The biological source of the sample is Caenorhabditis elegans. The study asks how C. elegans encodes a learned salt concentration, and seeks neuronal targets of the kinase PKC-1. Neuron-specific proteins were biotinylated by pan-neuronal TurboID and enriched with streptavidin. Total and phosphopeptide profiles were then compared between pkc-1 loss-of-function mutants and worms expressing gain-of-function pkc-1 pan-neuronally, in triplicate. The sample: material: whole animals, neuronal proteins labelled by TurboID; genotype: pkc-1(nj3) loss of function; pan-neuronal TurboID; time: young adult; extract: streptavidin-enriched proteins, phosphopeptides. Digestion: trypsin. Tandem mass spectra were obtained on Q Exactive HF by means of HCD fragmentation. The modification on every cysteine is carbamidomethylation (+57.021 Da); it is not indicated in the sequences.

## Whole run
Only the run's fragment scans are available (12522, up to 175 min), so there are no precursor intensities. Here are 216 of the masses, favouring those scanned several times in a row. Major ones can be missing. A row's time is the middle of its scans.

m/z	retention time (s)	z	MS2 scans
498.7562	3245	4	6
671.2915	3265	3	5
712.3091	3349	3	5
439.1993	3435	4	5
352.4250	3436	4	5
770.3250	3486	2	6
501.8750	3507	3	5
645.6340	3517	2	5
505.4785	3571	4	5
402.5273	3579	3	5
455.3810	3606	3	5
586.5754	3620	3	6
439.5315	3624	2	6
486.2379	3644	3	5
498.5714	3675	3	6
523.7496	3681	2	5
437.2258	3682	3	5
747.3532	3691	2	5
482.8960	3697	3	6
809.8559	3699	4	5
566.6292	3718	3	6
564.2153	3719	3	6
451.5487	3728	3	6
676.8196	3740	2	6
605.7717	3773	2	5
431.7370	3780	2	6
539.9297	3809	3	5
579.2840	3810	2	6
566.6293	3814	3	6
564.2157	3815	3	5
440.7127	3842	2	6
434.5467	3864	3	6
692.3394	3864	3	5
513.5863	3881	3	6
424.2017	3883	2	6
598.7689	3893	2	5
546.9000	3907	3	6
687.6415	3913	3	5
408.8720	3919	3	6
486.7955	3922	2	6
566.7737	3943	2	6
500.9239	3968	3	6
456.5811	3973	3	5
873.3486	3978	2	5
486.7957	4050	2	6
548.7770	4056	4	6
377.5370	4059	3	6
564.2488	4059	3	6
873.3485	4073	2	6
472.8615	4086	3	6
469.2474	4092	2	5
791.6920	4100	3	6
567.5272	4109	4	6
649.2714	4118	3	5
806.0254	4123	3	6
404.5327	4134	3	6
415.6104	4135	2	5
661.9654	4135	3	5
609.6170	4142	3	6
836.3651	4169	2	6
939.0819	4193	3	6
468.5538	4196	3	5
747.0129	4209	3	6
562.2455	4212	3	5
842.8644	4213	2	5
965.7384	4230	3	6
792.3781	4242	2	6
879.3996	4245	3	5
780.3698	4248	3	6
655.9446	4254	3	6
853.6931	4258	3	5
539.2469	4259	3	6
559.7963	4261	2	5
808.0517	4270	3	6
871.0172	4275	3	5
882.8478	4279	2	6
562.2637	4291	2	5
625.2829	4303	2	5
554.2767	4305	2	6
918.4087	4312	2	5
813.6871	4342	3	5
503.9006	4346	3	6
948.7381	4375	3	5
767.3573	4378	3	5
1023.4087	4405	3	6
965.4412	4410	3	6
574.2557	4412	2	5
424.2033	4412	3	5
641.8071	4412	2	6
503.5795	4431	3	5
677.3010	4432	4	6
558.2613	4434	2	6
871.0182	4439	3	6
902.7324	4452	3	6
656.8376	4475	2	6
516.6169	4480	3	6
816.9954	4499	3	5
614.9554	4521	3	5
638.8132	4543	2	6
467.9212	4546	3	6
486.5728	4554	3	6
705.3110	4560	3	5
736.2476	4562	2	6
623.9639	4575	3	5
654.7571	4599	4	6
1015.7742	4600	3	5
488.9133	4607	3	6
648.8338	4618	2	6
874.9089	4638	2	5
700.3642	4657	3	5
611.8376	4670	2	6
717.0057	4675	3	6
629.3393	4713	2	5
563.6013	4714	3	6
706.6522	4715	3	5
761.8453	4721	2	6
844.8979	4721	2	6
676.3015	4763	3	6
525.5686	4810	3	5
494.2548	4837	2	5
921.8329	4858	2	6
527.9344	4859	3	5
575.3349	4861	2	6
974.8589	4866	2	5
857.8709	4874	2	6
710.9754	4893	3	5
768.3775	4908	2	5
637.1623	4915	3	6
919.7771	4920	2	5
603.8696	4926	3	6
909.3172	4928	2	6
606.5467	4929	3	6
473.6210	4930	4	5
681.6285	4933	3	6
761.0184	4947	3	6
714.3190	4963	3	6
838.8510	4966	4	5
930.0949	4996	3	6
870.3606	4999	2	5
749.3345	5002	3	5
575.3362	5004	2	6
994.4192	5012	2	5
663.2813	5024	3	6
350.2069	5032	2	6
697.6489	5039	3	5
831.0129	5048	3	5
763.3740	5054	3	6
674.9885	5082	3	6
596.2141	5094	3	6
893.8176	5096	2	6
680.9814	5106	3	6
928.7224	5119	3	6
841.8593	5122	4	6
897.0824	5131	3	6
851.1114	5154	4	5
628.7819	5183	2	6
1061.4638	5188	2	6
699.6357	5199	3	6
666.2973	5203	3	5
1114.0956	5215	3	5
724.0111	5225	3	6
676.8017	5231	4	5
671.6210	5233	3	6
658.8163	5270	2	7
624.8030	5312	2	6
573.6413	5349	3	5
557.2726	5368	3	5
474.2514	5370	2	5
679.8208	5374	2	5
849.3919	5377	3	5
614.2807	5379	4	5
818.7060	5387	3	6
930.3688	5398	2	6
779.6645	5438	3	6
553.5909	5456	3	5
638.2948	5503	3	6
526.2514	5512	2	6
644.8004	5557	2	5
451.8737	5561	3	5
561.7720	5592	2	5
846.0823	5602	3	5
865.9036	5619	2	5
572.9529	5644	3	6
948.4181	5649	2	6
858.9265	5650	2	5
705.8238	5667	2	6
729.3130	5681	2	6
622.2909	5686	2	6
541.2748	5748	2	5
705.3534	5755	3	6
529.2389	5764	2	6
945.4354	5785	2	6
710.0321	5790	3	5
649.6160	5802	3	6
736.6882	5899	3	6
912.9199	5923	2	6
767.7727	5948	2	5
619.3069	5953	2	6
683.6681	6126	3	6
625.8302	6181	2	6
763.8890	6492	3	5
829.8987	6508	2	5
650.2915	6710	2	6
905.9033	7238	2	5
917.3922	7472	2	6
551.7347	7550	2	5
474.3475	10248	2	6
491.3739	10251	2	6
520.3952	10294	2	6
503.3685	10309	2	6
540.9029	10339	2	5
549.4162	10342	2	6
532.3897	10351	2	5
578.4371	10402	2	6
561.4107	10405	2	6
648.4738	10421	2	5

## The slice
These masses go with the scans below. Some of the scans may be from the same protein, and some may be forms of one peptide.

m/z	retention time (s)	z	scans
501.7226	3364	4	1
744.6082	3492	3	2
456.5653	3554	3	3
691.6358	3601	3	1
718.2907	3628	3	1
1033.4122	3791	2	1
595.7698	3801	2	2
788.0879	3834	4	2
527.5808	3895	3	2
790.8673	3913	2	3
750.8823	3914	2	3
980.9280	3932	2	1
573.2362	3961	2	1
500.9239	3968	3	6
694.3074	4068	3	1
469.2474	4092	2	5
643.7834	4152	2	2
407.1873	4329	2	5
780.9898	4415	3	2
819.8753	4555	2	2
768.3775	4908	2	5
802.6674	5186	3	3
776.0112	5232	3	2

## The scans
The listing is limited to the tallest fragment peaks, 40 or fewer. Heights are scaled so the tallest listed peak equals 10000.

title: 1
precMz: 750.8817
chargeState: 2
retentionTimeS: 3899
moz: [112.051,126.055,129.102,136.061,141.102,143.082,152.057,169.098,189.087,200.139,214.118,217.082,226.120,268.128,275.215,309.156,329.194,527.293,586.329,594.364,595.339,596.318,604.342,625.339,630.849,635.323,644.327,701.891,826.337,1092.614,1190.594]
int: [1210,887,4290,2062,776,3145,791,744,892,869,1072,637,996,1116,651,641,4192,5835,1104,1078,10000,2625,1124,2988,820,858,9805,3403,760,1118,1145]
Top hit: AAAPPASLKS[+79.9663]PTPGR (fairly confident, 95%)
Protein: Calponin-like protein OV9M (clik-1, Q23050)
Interpreted peaks:
- 329.19: y3
- 527.29: y5
- 1190.59: y11
- 644.33: y12++
- 143.08: b2
- 214.12: b3
- 635.32: b13++
- 596.32: y6-H3PO4
- 1092.61: y11-H3PO4
- 595.34: y12-H3PO4++
- 630.85: y13-H3PO4++
- 586.33: b13-H3PO4++
- 701.89: prec-H3PO4++
- 141.10: internal-AP-CO
- 169.10: internal-AP
- 594.36: internal-PPASLK

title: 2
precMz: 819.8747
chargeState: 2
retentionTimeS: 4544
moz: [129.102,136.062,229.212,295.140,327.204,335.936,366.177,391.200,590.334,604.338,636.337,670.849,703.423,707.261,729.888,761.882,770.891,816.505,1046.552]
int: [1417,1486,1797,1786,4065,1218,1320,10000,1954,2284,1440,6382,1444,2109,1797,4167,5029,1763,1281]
Top hit: EAS[+79.9663]PQDDLLAKPM[+15.9949]K (confident, 99%)
Protein: MSP domain-containing protein (CELE_R05F9.9, Q21745)
Interpreted peaks:
- 391.20: y3
- 590.33: y5
- 703.42: y6
- 816.51: y7
- 1046.55: y9
- 636.34: y11++
- 129.10: y1-H2O
- 327.20: y3-CH4SO
- 604.34: y11-CH4SO++
- 670.85: y12-H3PO4++
- 770.89: prec-H3PO4++

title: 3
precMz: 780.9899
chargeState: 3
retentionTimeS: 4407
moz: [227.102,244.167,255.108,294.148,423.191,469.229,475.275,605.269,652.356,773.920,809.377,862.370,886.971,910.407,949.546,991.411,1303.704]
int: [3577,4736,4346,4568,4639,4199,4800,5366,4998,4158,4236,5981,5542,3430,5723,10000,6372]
Top hit: FRDADQEETTS[+79.9663]ATDSAIEM[+15.9949]K (doubtful, 35%) / FRDADQEETT[+79.9663]SATDSAIEM[+15.9949]K (doubtful, 35%) / FRDADQEET[+79.9663]TSATDSAIEM[+15.9949]K (doubtful, 20%)
Protein: CRAL-TRIO domain-containing protein T23G5.2 (T23G5.2, Q03606)
Interpreted peaks (first sequence):
- 294.15: y2
- 423.19: y3
- 809.38: y7
- 605.27: b5
- 862.37: b7
- 991.41: b8

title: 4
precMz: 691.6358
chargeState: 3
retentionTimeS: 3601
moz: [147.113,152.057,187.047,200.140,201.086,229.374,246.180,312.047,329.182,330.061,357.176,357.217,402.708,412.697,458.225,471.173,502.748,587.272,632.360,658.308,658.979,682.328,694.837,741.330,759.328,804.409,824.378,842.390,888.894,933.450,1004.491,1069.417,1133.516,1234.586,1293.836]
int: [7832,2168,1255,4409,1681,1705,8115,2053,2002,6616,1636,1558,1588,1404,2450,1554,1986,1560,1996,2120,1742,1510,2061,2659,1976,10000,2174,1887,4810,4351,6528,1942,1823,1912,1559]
Top hit: AKEEET[+79.9663]ATEAEGDEKEVK (fairly confident, 95%)
Protein: Translocation protein SEC62 (sec-62, Q18093)
Interpreted peaks:
- 147.11: y1
- 246.18: y2
- 632.36: y5
- 804.41: y7
- 402.71: y7++
- 933.45: y8
- 1004.49: y9
- 502.75: y9++
- 1234.59: y11
- 200.14: b2
- 329.18: b3
- 458.23: b4
- 587.27: b5
- 1069.42: b9
- 357.22: y3-H2O
- 694.84: y13-H3PO4++
- 842.39: b8-H3PO4
- 658.98: prec-H3PO4+++
- 201.09: internal-EA

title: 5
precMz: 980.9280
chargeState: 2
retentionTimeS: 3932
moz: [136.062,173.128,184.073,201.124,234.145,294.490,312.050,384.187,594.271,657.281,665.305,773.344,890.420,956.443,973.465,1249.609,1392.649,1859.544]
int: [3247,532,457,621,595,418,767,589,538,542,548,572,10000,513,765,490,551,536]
Top hit: TVS[+79.9663]NSSTSNIPQASASDSK (tentative, 50%) / TVSNS[+79.9663]STSNIPQASASDSK (doubtful, 15%) / TVSNSSTS[+79.9663]NIPQASASDSK (doubtful, 5%) / TVSNSS[+79.9663]TSNIPQASASDSK (doubtful, 5%) / something else (doubtful, 25%)
Protein: Endoribonuclease dcr-1 (dcr-1, P34529), if the peptide is right
Interpreted peaks (first sequence):
- 234.15: y2
- 594.27: y6
- 665.31: y7
- 890.42: y9
- 1392.65: y14
- 201.12: b2
- 384.19: b4-H3PO4
- 973.47: b10-H3PO4
- 173.13: a2

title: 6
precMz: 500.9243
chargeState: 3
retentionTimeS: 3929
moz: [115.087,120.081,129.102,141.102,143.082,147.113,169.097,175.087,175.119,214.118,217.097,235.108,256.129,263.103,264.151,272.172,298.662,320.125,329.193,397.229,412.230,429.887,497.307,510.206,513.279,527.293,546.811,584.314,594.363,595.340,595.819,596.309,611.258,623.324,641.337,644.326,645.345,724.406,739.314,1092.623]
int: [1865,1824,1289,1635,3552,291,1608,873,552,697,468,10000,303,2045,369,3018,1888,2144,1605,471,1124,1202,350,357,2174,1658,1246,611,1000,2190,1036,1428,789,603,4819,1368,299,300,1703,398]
Same neutral mass as scan 1, in a different charge state. Shared peaks include that scan's b2, b3, y3, y5 and y12++.
Top hit: AAAPPASLKS[+79.9663]PTPGR (fairly confident, 90%) / AAAPPASLKSPT[+79.9663]PGR (doubtful, 5%)
Protein: Calponin-like protein OV9M (clik-1, Q23050)
Interpreted peaks (first sequence):
- 175.12: y1
- 329.19: y3
- 527.29: y5
- 264.15: y5++
- 644.33: y12++
- 429.89: y12+++
- 143.08: b2
- 214.12: b3
- 412.23: y4-H2O
- 596.31: y6-H3PO4
- 298.66: y6-H3PO4++
- 724.41: y7-H3PO4
- 1092.62: y11-H3PO4
- 546.81: y11-H3PO4++
- 595.34: y12-H3PO4++
- 115.09: a2
- 256.13: internal-PAS
- 497.31: internal-PASLK
- 594.36: internal-PPASLK

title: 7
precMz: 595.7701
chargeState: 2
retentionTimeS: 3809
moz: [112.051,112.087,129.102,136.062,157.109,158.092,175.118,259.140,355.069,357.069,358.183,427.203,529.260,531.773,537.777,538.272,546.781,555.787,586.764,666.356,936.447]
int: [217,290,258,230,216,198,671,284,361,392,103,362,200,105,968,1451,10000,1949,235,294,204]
Top hit: RSNS[+79.9663]FSGVTR (fairly confident, 85%) / something else (doubtful, 15%)
Protein: Uncharacterized protein (C18B2.3, Q18074)
Interpreted peaks:
- 175.12: y1
- 666.36: y6
- 358.18: b3
- 157.11: y1-H2O
- 158.09: y1-NH3
- 259.14: y2-NH3
- 936.45: y9-H3PO4
- 427.20: b4-H3PO4
- 546.78: prec-H3PO4++
- 586.76: prec-H2O++
- 112.09: imm. R-NH3

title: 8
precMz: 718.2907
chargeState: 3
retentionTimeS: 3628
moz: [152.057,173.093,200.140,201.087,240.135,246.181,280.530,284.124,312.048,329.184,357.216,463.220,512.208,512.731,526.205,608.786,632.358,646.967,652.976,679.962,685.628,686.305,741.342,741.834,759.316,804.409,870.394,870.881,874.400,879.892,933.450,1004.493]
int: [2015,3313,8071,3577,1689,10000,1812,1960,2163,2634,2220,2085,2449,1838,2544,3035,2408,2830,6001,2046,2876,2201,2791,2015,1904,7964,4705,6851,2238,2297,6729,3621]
Relative to scan 4, this peptide measures about 79.96 Da heavier. The peaks in common include that scan's b2, b3, y2, y5, y7, y8 and y9.
Top hit: AKEEET[+79.9663]AT[+79.9663]EAEGDEKEVK (fairly confident, 90%)
Protein: Translocation protein SEC62 (sec-62, Q18093)
Interpreted peaks:
- 246.18: y2
- 632.36: y5
- 804.41: y7
- 933.45: y8
- 1004.49: y9
- 200.14: b2
- 329.18: b3
- 357.22: y3-H2O
- 608.79: y11-H3PO4++
- 741.34: b7-H3PO4
- 526.21: b9-H3PO4++
- 685.63: prec-H3PO4+++
- 173.09: internal-EA-CO
- 201.09: internal-EA

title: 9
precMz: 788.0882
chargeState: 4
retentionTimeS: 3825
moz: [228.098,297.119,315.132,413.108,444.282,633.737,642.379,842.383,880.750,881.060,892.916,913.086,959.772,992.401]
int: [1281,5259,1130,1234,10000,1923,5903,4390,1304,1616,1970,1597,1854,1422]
Top hit: AS[+79.9663]SSPGPSRDDEVTSSQNNKESS[+79.9663]PTPTVK (doubtful, 25%) / ASSS[+79.9663]PGPSRDDEVTSSQNNKESS[+79.9663]PTPTVK (doubtful, 20%) / ASS[+79.9663]SPGPSRDDEVTSSQNNKESS[+79.9663]PTPTVK (doubtful, 15%) / AS[+79.9663]SSPGPSRDDEVTSSQNNKES[+79.9663]SPTPTVK (doubtful, 5%) / something else (doubtful, 35%)
Protein: Serine/threonine-protein phosphatase 4 regulatory subunit 3-like central domain-containing protein (smk-1, H2KYN6), if the peptide is right
Interpreted peaks (first sequence):
- 444.28: y4
- 642.38: y6
- 842.38: y15++
- 892.92: y16++
- 913.09: y25+++
- 413.11: b4
- 633.74: b12++
- 228.10: b3-H3PO4
- 315.13: b4-H3PO4

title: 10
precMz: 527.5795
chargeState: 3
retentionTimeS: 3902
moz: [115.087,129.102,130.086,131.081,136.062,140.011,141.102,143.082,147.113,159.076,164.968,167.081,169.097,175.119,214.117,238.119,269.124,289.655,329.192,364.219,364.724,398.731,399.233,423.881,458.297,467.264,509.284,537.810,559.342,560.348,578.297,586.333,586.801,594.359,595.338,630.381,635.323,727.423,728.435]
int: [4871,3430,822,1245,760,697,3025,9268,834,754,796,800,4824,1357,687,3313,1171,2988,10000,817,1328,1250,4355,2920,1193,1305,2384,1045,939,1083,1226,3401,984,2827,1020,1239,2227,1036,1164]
Against scan 6, this peptide measures about 79.97 Da heavier. Shared peaks include scan 6's b2, b3, y1 and y3.
Top hit: AAAPPASLKS[+79.9663]PT[+79.9663]PGR (leaning, 75%) / AAAPPAS[+79.9663]LKSPT[+79.9663]PGR (doubtful, 5%) / AAAPPAS[+79.9663]LKS[+79.9663]PTPGR (doubtful, 5%)
Protein: Calponin-like protein OV9M (clik-1, Q23050)
Interpreted peaks (first sequence):
- 175.12: y1
- 329.19: y3
- 143.08: b2
- 214.12: b3
- 509.28: y5-H3PO4
- 586.80: y11-H3PO4++
- 635.32: y12-H3PO4++
- 115.09: a2
- 594.36: internal-PPASLK

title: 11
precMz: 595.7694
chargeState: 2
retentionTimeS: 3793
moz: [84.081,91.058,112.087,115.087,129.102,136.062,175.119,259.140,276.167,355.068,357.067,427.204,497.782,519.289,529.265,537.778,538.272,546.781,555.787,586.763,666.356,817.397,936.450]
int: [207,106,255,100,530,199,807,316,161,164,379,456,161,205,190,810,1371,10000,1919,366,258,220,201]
Top hit: RSNS[+79.9663]FSGVTR (tentative, 60%) / RS[+79.9663]NSFSGVTR (tentative, 40%)
Protein: Uncharacterized protein (C18B2.3, Q18074)
Interpreted peaks (first sequence):
- 175.12: y1
- 276.17: y2
- 519.29: y5
- 666.36: y6
- 259.14: y2-NH3
- 936.45: y9-H3PO4
- 427.20: b4-H3PO4
- 817.40: b8-H3PO4
- 546.78: prec-H3PO4++
- 586.76: prec-H2O++
- 112.09: imm. R-NH3

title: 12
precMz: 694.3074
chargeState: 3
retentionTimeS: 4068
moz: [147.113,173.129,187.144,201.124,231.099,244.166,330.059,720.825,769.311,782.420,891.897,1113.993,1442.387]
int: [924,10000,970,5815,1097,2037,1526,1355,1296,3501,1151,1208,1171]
Top hit: SILTEGDEGSET[+79.9663]PKSDAHK (doubtful, 35%) / SILTEGDEGS[+79.9663]ETPKSDAHK (doubtful, 25%) / something else (tentative, 40%)
Protein: MFS domain-containing protein (mct-4, H2L0E6), if the peptide is right
Interpreted peaks (first sequence):
- 147.11: y1
- 782.42: y7
- 769.31: y14++
- 201.12: b2
- 891.90: y17-H3PO4++
- 173.13: a2
- 231.10: internal-TE

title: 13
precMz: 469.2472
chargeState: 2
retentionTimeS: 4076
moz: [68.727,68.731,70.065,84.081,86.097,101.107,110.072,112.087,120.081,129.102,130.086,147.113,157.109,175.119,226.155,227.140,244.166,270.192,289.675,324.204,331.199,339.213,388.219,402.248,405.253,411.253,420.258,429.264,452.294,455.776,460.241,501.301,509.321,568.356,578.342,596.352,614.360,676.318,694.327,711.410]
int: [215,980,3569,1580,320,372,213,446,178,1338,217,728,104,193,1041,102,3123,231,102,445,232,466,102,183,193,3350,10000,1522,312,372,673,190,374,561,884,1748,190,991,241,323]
Top hit: RIS[+79.9663]LGSPK (confident, 99%)
Protein: Enoyl reductase (ER) domain-containing protein (CELE_ZK829.7, Q23624)
Interpreted peaks:
- 147.11: y1
- 244.17: y2
- 331.20: y3
- 388.22: y4
- 501.30: y5
- 270.19: b2
- 694.33: b6
- 129.10: y1-H2O
- 130.09: y1-NH3
- 226.16: y2-H2O
- 227.14: y2-NH3
- 339.21: b3-H3PO4
- 452.29: b4-H3PO4
- 509.32: b5-H3PO4
- 596.35: b6-H3PO4
- 676.32: b6-H2O
- 420.26: prec-H3PO4++
- 460.24: prec-H2O++
- 70.07: imm. P
- 84.08: imm. K-NH3
- 86.10: imm. L/I
- 101.11: imm. K
- 112.09: imm. R-NH3

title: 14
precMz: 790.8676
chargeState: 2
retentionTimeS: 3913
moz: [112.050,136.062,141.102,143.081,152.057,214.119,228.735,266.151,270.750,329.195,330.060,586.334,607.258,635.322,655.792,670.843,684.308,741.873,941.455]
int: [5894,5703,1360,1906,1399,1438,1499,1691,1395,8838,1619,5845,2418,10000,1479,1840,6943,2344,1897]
Relative to scan 6, the neutral mass is about 79.97 Da heavier. The peaks in common include scan 6's b2, b3 and y3. Moved by the same mass, divided by the ion's charge: scan 6's y5 to 607.26, y12++ to 684.31.
Top hit: AAAPPASLKS[+79.9663]PT[+79.9663]PGR (leaning, 70%) / AAAPPAS[+79.9663]LKSPT[+79.9663]PGR (doubtful, 15%) / something else (doubtful, 15%)
Protein: Calponin-like protein OV9M (clik-1, Q23050)
Interpreted peaks (first sequence):
- 329.20: y3
- 607.26: y5
- 684.31: y12++
- 143.08: b2
- 214.12: b3
- 635.32: y12-H3PO4++
- 670.84: y13-H3PO4++
- 741.87: prec-H3PO4++
- 266.15: internal-APP

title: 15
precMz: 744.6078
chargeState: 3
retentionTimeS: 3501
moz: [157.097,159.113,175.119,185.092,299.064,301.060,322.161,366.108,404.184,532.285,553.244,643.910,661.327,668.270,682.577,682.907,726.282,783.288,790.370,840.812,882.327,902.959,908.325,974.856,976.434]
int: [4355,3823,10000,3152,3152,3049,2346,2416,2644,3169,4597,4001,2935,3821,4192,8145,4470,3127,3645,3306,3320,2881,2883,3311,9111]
Top hit: VS[+79.9663]PSTDDDDDEGEEEKNDR (tentative, 60%) / VSPST[+79.9663]DDDDDEGEEEKNDR (doubtful, 25%) / VSPS[+79.9663]TDDDDDEGEEEKNDR (doubtful, 10%)
Protein: Ceramide synthase hyl-1 (hyl-1, G5ED45)
Interpreted peaks (first sequence):
- 175.12: y1
- 404.18: y3
- 532.29: y4
- 661.33: y5
- 790.37: y6
- 976.43: y8
- 553.24: y9++
- 668.27: y11++
- 783.29: y13++
- 840.81: y14++
- 322.16: y5-H2O++
- 882.33: y15-H2O++
- 974.86: y17-NH3++
- 157.10: internal-PS-CO
- 185.09: internal-PS

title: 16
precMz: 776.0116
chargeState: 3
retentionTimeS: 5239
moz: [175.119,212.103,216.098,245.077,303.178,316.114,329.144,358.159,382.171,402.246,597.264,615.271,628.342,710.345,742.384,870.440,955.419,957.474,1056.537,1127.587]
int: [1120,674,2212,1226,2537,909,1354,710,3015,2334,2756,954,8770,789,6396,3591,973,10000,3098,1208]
Top hit: STS[+79.9663]AASGAIEDEAVSQNPEVQR (doubtful, 30%) / S[+79.9663]TSAASGAIEDEAVSQNPEVQR (doubtful, 25%) / ST[+79.9663]SAASGAIEDEAVSQNPEVQR (doubtful, 25%) / STSAAS[+79.9663]GAIEDEAVSQNPEVQR (doubtful, 20%)
Protein: MFS domain-containing protein (mct-4, H2L0E6)
Interpreted peaks (first sequence):
- 175.12: y1
- 303.18: y2
- 402.25: y3
- 628.34: y5
- 742.38: y6
- 870.44: y7
- 957.47: y8
- 1056.54: y9
- 1127.59: y10
- 329.14: b4-H3PO4
- 615.27: b8-H3PO4
- 212.10: internal-NP
- 216.10: internal-SQ
- 245.08: internal-ED
- 316.11: internal-DEA
- 358.16: internal-IED

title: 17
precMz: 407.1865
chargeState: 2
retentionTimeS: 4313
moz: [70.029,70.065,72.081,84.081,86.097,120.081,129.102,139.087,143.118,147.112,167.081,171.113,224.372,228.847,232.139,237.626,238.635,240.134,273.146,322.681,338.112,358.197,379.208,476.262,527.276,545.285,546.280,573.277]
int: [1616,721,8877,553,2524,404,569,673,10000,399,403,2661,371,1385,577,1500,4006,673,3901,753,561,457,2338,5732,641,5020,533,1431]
Top hit: AVS[+79.9663]PFGR (confident, 99%)
Protein: Separin homolog sep-1 (sep-1, G5ED39)
Interpreted peaks:
- 232.14: y2
- 379.21: y3
- 476.26: y4
- 238.64: y4++
- 171.11: b2
- 338.11: b3
- 545.29: y5-H3PO4
- 273.15: y5-H3PO4++
- 322.68: y6-H3PO4++
- 240.13: b3-H3PO4
- 143.12: a2
- 358.20: prec-H3PO4++
- 70.07: imm. P
- 72.08: imm. V
- 120.08: imm. F

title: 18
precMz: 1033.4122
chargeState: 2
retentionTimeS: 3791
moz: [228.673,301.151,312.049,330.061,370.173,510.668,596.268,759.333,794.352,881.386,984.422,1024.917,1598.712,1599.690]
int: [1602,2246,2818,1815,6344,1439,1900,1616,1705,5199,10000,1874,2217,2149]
Top hit: KGDS[+79.9663]PEYNDVSSTSNEEK (fairly confident, 90%)
Protein: Serine/threonine-protein phosphatase 4 regulatory subunit 3-like central domain-containing protein (smk-1, H2KYN6)
Interpreted peaks:
- 794.35: y7
- 881.39: y8
- 1598.71: y14
- 301.15: b3
- 370.17: b4-H3PO4
- 596.27: b6-H3PO4
- 759.33: b7-H3PO4
- 984.42: prec-H3PO4++
- 1024.92: prec-NH3++

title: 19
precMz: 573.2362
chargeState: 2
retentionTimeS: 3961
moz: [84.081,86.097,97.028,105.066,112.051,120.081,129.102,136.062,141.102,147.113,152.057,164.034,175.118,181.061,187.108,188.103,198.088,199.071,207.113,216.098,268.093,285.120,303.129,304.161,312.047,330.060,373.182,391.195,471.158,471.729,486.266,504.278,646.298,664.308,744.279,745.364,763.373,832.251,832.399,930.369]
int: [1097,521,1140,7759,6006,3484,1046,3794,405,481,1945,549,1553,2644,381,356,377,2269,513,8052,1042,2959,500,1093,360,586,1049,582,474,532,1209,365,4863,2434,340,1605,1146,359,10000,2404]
Top hit: SQSVCLS[+79.9663]ER (confident, 98%)
Protein: Ras-related protein rab-39 (rab-39, Q18969)
Interpreted peaks:
- 175.12: y1
- 304.16: y2
- 471.16: y3
- 744.28: y5
- 930.37: y7
- 216.10: b2
- 303.13: b3
- 373.18: y3-H3PO4
- 486.27: y4-H3PO4
- 646.30: y5-H3PO4
- 745.36: y6-H3PO4
- 832.40: y7-H3PO4
- 198.09: b2-H2O
- 199.07: b2-NH3
- 285.12: b3-H2O
- 188.10: a2
- 187.11: internal-SV
- 86.10: imm. L/I

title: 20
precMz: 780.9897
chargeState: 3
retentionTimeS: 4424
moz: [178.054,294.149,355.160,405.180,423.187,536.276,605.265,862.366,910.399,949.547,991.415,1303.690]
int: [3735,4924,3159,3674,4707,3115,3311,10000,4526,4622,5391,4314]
Top hit: FRDADQEETTS[+79.9663]ATDSAIEM[+15.9949]K (doubtful, 25%) / FRDADQEETTSATDS[+79.9663]AIEM[+15.9949]K (doubtful, 20%) / FRDADQEETT[+79.9663]SATDSAIEM[+15.9949]K (doubtful, 15%) / FRDADQEETTSAT[+79.9663]DSAIEM[+15.9949]K (doubtful, 15%) / something else (doubtful, 25%)
Protein: CRAL-TRIO domain-containing protein T23G5.2 (T23G5.2, Q03606), if the peptide is right
Interpreted peaks (first sequence):
- 294.15: y2
- 423.19: y3
- 536.28: y4
- 605.27: b5
- 862.37: b7
- 991.42: b8
- 405.18: y3-H2O

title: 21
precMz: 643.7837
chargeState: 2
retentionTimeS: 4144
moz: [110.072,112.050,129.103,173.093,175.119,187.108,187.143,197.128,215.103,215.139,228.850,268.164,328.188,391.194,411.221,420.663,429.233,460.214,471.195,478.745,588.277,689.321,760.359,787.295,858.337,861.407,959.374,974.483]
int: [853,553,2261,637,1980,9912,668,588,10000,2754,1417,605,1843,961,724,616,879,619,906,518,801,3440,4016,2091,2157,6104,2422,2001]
Top hit: DVLTATQS[+79.9663]SER (fairly confident, 90%) / DVLTATQSS[+79.9663]ER (doubtful, 5%)
Protein: Nucleoporin p58/p45 (npp-4, Q9XWK3)
Interpreted peaks (first sequence):
- 175.12: y1
- 391.19: y3
- 787.30: y6
- 858.34: y7
- 959.37: y8
- 215.10: b2
- 328.19: b3
- 429.23: b4
- 460.21: y4-H3PO4
- 588.28: y5-H3PO4
- 689.32: y6-H3PO4
- 760.36: y7-H3PO4
- 420.66: y7-H2O++
- 861.41: y8-H3PO4
- 471.20: y8-H2O++
- 974.48: y9-H3PO4
- 411.22: b4-H2O
- 187.11: a2
- 173.09: internal-TA
- 187.14: internal-LT-CO
- 197.13: internal-LT-H2O
- 215.14: internal-LT

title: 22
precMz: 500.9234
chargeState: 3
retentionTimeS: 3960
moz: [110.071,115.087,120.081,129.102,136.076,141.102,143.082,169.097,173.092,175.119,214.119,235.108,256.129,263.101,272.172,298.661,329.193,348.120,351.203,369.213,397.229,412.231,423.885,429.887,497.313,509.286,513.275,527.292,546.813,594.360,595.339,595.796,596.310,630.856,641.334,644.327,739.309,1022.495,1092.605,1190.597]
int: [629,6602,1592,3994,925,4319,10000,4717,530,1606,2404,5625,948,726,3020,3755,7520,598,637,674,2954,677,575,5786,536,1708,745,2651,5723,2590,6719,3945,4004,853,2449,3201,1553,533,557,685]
The same neutral mass as scan 1, in a different charge state. Recurring here: scan 1's b2, b3, y3, y5, y11 and y12++.
Top hit: AAAPPASLKS[+79.9663]PTPGR (fairly confident, 90%) / AAAPPASLKSPT[+79.9663]PGR (doubtful, 10%)
Protein: Calponin-like protein OV9M (clik-1, Q23050)
Interpreted peaks (first sequence):
- 175.12: y1
- 329.19: y3
- 527.29: y5
- 1022.50: y9
- 1190.60: y11
- 595.80: y11++
- 644.33: y12++
- 429.89: y12+++
- 143.08: b2
- 214.12: b3
- 412.23: y4-H2O
- 509.29: y5-H2O
- 596.31: y6-H3PO4
- 298.66: y6-H3PO4++
- 1092.61: y11-H3PO4
- 546.81: y11-H3PO4++
- 595.34: y12-H3PO4++
- 630.86: y13-H3PO4++
- 115.09: a2
- 141.10: internal-AP-CO
- 169.10: internal-AP
- 256.13: internal-PAS
- 369.21: internal-PASL
- 594.36: internal-PPASLK

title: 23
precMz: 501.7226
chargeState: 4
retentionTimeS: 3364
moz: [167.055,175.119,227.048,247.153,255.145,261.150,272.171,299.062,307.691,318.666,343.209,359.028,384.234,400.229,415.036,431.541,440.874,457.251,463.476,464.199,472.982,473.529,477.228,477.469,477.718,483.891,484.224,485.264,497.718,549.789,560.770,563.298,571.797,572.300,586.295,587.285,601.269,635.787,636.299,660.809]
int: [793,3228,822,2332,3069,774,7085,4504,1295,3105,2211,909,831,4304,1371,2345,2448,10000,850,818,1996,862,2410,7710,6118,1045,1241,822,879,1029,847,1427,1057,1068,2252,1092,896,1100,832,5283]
Top hit: GGIRHDSGS[+79.9663]RDAEEGGAPR (tentative, 50%) / GGIRHDS[+79.9663]GSRDAEEGGAPR (tentative, 50%)
Protein: CSD domain-containing protein (cey-1, O62213)
Interpreted peaks (first sequence):
- 175.12: y1
- 272.17: y2
- 343.21: y3
- 400.23: y4
- 457.25: y5
- 586.30: y6
- 384.23: b4
- 261.15: b5++
- 318.67: b6++
- 473.53: b13+++
- 255.15: y2-NH3
- 635.79: y13-H3PO4++
- 560.77: b11-H3PO4++
- 660.81: b13-H3PO4++
- 477.23: prec-H3PO4++++

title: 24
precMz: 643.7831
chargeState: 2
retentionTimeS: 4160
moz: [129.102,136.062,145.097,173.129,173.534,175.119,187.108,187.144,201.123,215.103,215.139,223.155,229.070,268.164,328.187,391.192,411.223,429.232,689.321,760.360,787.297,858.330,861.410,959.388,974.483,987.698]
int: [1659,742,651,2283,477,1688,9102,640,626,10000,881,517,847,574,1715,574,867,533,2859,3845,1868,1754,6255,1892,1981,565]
Same precursor as scan 21 and at about the same time. Recurring here: scan 21's b2, b3, b4, y1, y3, y6, y7 and y8.
Top hit: DVLTATQS[+79.9663]SER (leaning, 65%) / DVLTAT[+79.9663]QSSER (doubtful, 25%) / DVLTATQSS[+79.9663]ER (doubtful, 5%)
Protein: Nucleoporin p58/p45 (npp-4, Q9XWK3)
Interpreted peaks (first sequence):
- 175.12: y1
- 391.19: y3
- 787.30: y6
- 858.33: y7
- 959.39: y8
- 215.10: b2
- 328.19: b3
- 429.23: b4
- 689.32: y6-H3PO4
- 760.36: y7-H3PO4
- 861.41: y8-H3PO4
- 974.48: y9-H3PO4
- 411.22: b4-H2O
- 187.11: a2
- 187.14: internal-LT-CO
- 215.14: internal-LT

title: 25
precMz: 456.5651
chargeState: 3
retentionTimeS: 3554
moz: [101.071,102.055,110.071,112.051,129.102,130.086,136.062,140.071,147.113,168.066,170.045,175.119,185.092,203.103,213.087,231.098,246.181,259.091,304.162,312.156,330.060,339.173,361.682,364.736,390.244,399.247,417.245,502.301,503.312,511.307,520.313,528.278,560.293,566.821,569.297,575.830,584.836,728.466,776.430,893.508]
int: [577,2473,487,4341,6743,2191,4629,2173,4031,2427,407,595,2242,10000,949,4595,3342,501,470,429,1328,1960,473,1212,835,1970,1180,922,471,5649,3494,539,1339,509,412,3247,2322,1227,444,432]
Top hit: TEELS[+79.9663]PKKEVK (confident, 99%)
Protein: Serine/threonine-protein phosphatase 4 regulatory subunit 3-like central domain-containing protein (smk-1, H2KYN6)
Interpreted peaks:
- 147.11: y1
- 246.18: y2
- 728.47: y6
- 364.74: y6++
- 569.30: y9++
- 231.10: b2
- 129.10: y1-H2O
- 130.09: y1-NH3
- 399.25: y7-H3PO4++
- 520.31: y9-H3PO4++
- 560.29: y9-H2O++
- 584.84: y10-H3PO4++
- 213.09: b2-H2O
- 203.10: a2
- 259.09: internal-EE
- 102.06: imm. E

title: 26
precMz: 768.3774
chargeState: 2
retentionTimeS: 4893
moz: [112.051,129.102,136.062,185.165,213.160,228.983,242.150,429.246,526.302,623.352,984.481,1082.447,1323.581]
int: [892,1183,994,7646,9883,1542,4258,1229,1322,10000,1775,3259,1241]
Top hit: VILQYES[+79.9663]PPPGQK (fairly confident, 90%)
Protein: Titin homolog (ttn-1, G4SLH0)
Interpreted peaks:
- 429.25: y4
- 526.30: y5
- 623.35: y6
- 1082.45: y9
- 1323.58: y11
- 213.16: b2
- 129.10: y1-H2O
- 984.48: y9-H3PO4
- 185.17: a2
- 242.15: internal-LQ

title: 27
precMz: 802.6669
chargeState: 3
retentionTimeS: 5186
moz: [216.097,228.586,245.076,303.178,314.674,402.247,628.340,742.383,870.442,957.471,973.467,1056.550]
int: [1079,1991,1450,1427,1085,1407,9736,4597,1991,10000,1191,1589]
Top hit: S[+79.9663]TS[+79.9663]AASGAIEDEAVSQNPEVQR (doubtful, 20%) / S[+79.9663]TSAAS[+79.9663]GAIEDEAVSQNPEVQR (doubtful, 20%) / STS[+79.9663]AAS[+79.9663]GAIEDEAVSQNPEVQR (doubtful, 15%) / ST[+79.9663]SAAS[+79.9663]GAIEDEAVSQNPEVQR (doubtful, 10%) / something else (doubtful, 35%)
Protein: MFS domain-containing protein (mct-4, H2L0E6), if the peptide is right
Interpreted peaks (first sequence):
- 303.18: y2
- 402.25: y3
- 628.34: y5
- 314.67: y5++
- 742.38: y6
- 870.44: y7
- 957.47: y8
- 1056.55: y9
- 216.10: internal-SQ
- 245.08: internal-ED

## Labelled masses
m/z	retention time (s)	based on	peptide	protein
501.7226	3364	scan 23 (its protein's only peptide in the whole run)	GGIRHDSGS[+79.9663]RDAEEGGAPR (site uncertain)	cey-1 (rests on one peptide)
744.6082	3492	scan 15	VS[+79.9663]PSTDDDDDEGEEEKNDR (site uncertain)	hyl-1
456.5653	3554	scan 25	TEELS[+79.9663]PKKEVK	smk-1
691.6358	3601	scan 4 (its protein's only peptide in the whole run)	AKEEET[+79.9663]ATEAEGDEKEVK	sec-62 (rests on one peptide)
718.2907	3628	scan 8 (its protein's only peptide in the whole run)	AKEEET[+79.9663]AT[+79.9663]EAEGDEKEVK	sec-62 (rests on one peptide)
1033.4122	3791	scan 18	KGDS[+79.9663]PEYNDVSSTSNEEK	smk-1
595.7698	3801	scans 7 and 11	RSNS[+79.9663]FSGVTR	C18B2.3
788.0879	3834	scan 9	AS[+79.9663]SSPGPSRDDEVTSSQNNKESS[+79.9663]PTPTVK (only a guess)	smk-1, if the peptide is right
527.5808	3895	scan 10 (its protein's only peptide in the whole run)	AAAPPASLKS[+79.9663]PT[+79.9663]PGR (site uncertain)	clik-1 (rests on one peptide)
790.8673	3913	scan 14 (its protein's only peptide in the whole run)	AAAPPASLKS[+79.9663]PT[+79.9663]PGR (site uncertain)	clik-1 (rests on one peptide)
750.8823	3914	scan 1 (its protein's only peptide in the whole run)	AAAPPASLKS[+79.9663]PTPGR	clik-1 (rests on one peptide)
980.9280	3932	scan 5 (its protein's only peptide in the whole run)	TVS[+79.9663]NSSTSNIPQASASDSK (only a guess)	dcr-1, if the peptide is right (rests on one peptide)
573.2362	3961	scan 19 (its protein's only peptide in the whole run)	SQSVCLS[+79.9663]ER	rab-39 (rests on one peptide)
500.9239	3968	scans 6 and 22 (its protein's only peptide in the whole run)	AAAPPASLKS[+79.9663]PTPGR (site uncertain)	clik-1 (rests on one peptide)
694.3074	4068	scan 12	SILTEGDEGSET[+79.9663]PKSDAHK (only a guess)	mct-4, if the peptide is right
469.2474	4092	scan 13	RIS[+79.9663]LGSPK	Enoyl reductase (ER) domain-containing protein (Q23624)
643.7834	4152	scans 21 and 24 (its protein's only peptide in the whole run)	DVLTATQS[+79.9663]SER (site uncertain)	npp-4 (rests on one peptide)
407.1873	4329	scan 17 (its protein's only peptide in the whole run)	AVS[+79.9663]PFGR	sep-1 (rests on one peptide)
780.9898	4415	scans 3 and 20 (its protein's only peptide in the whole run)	FRDADQEETTS[+79.9663]ATDSAIEM[+15.9949]K (site uncertain)	T23G5.2 (rests on one peptide)
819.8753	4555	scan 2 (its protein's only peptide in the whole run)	EAS[+79.9663]PQDDLLAKPM[+15.9949]K	MSP domain-containing protein (Q21745) (rests on one peptide)
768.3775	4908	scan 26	VILQYES[+79.9663]PPPGQK	ttn-1
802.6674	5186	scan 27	S[+79.9663]TS[+79.9663]AASGAIEDEAVSQNPEVQR (only a guess)	mct-4, if the peptide is right
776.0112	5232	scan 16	STS[+79.9663]AASGAIEDEAVSQNPEVQR (site uncertain)	mct-4

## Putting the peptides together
- Scans 18 and 25: 2 peptides of Serine/threonine-protein phosphatase 4 regulatory subunit 3-like central domain-containing protein (smk-1, H2KYN6). These scans cover residues 98-108 and 1011-1028 of its 1085 residues. Scan 9 may belong here too.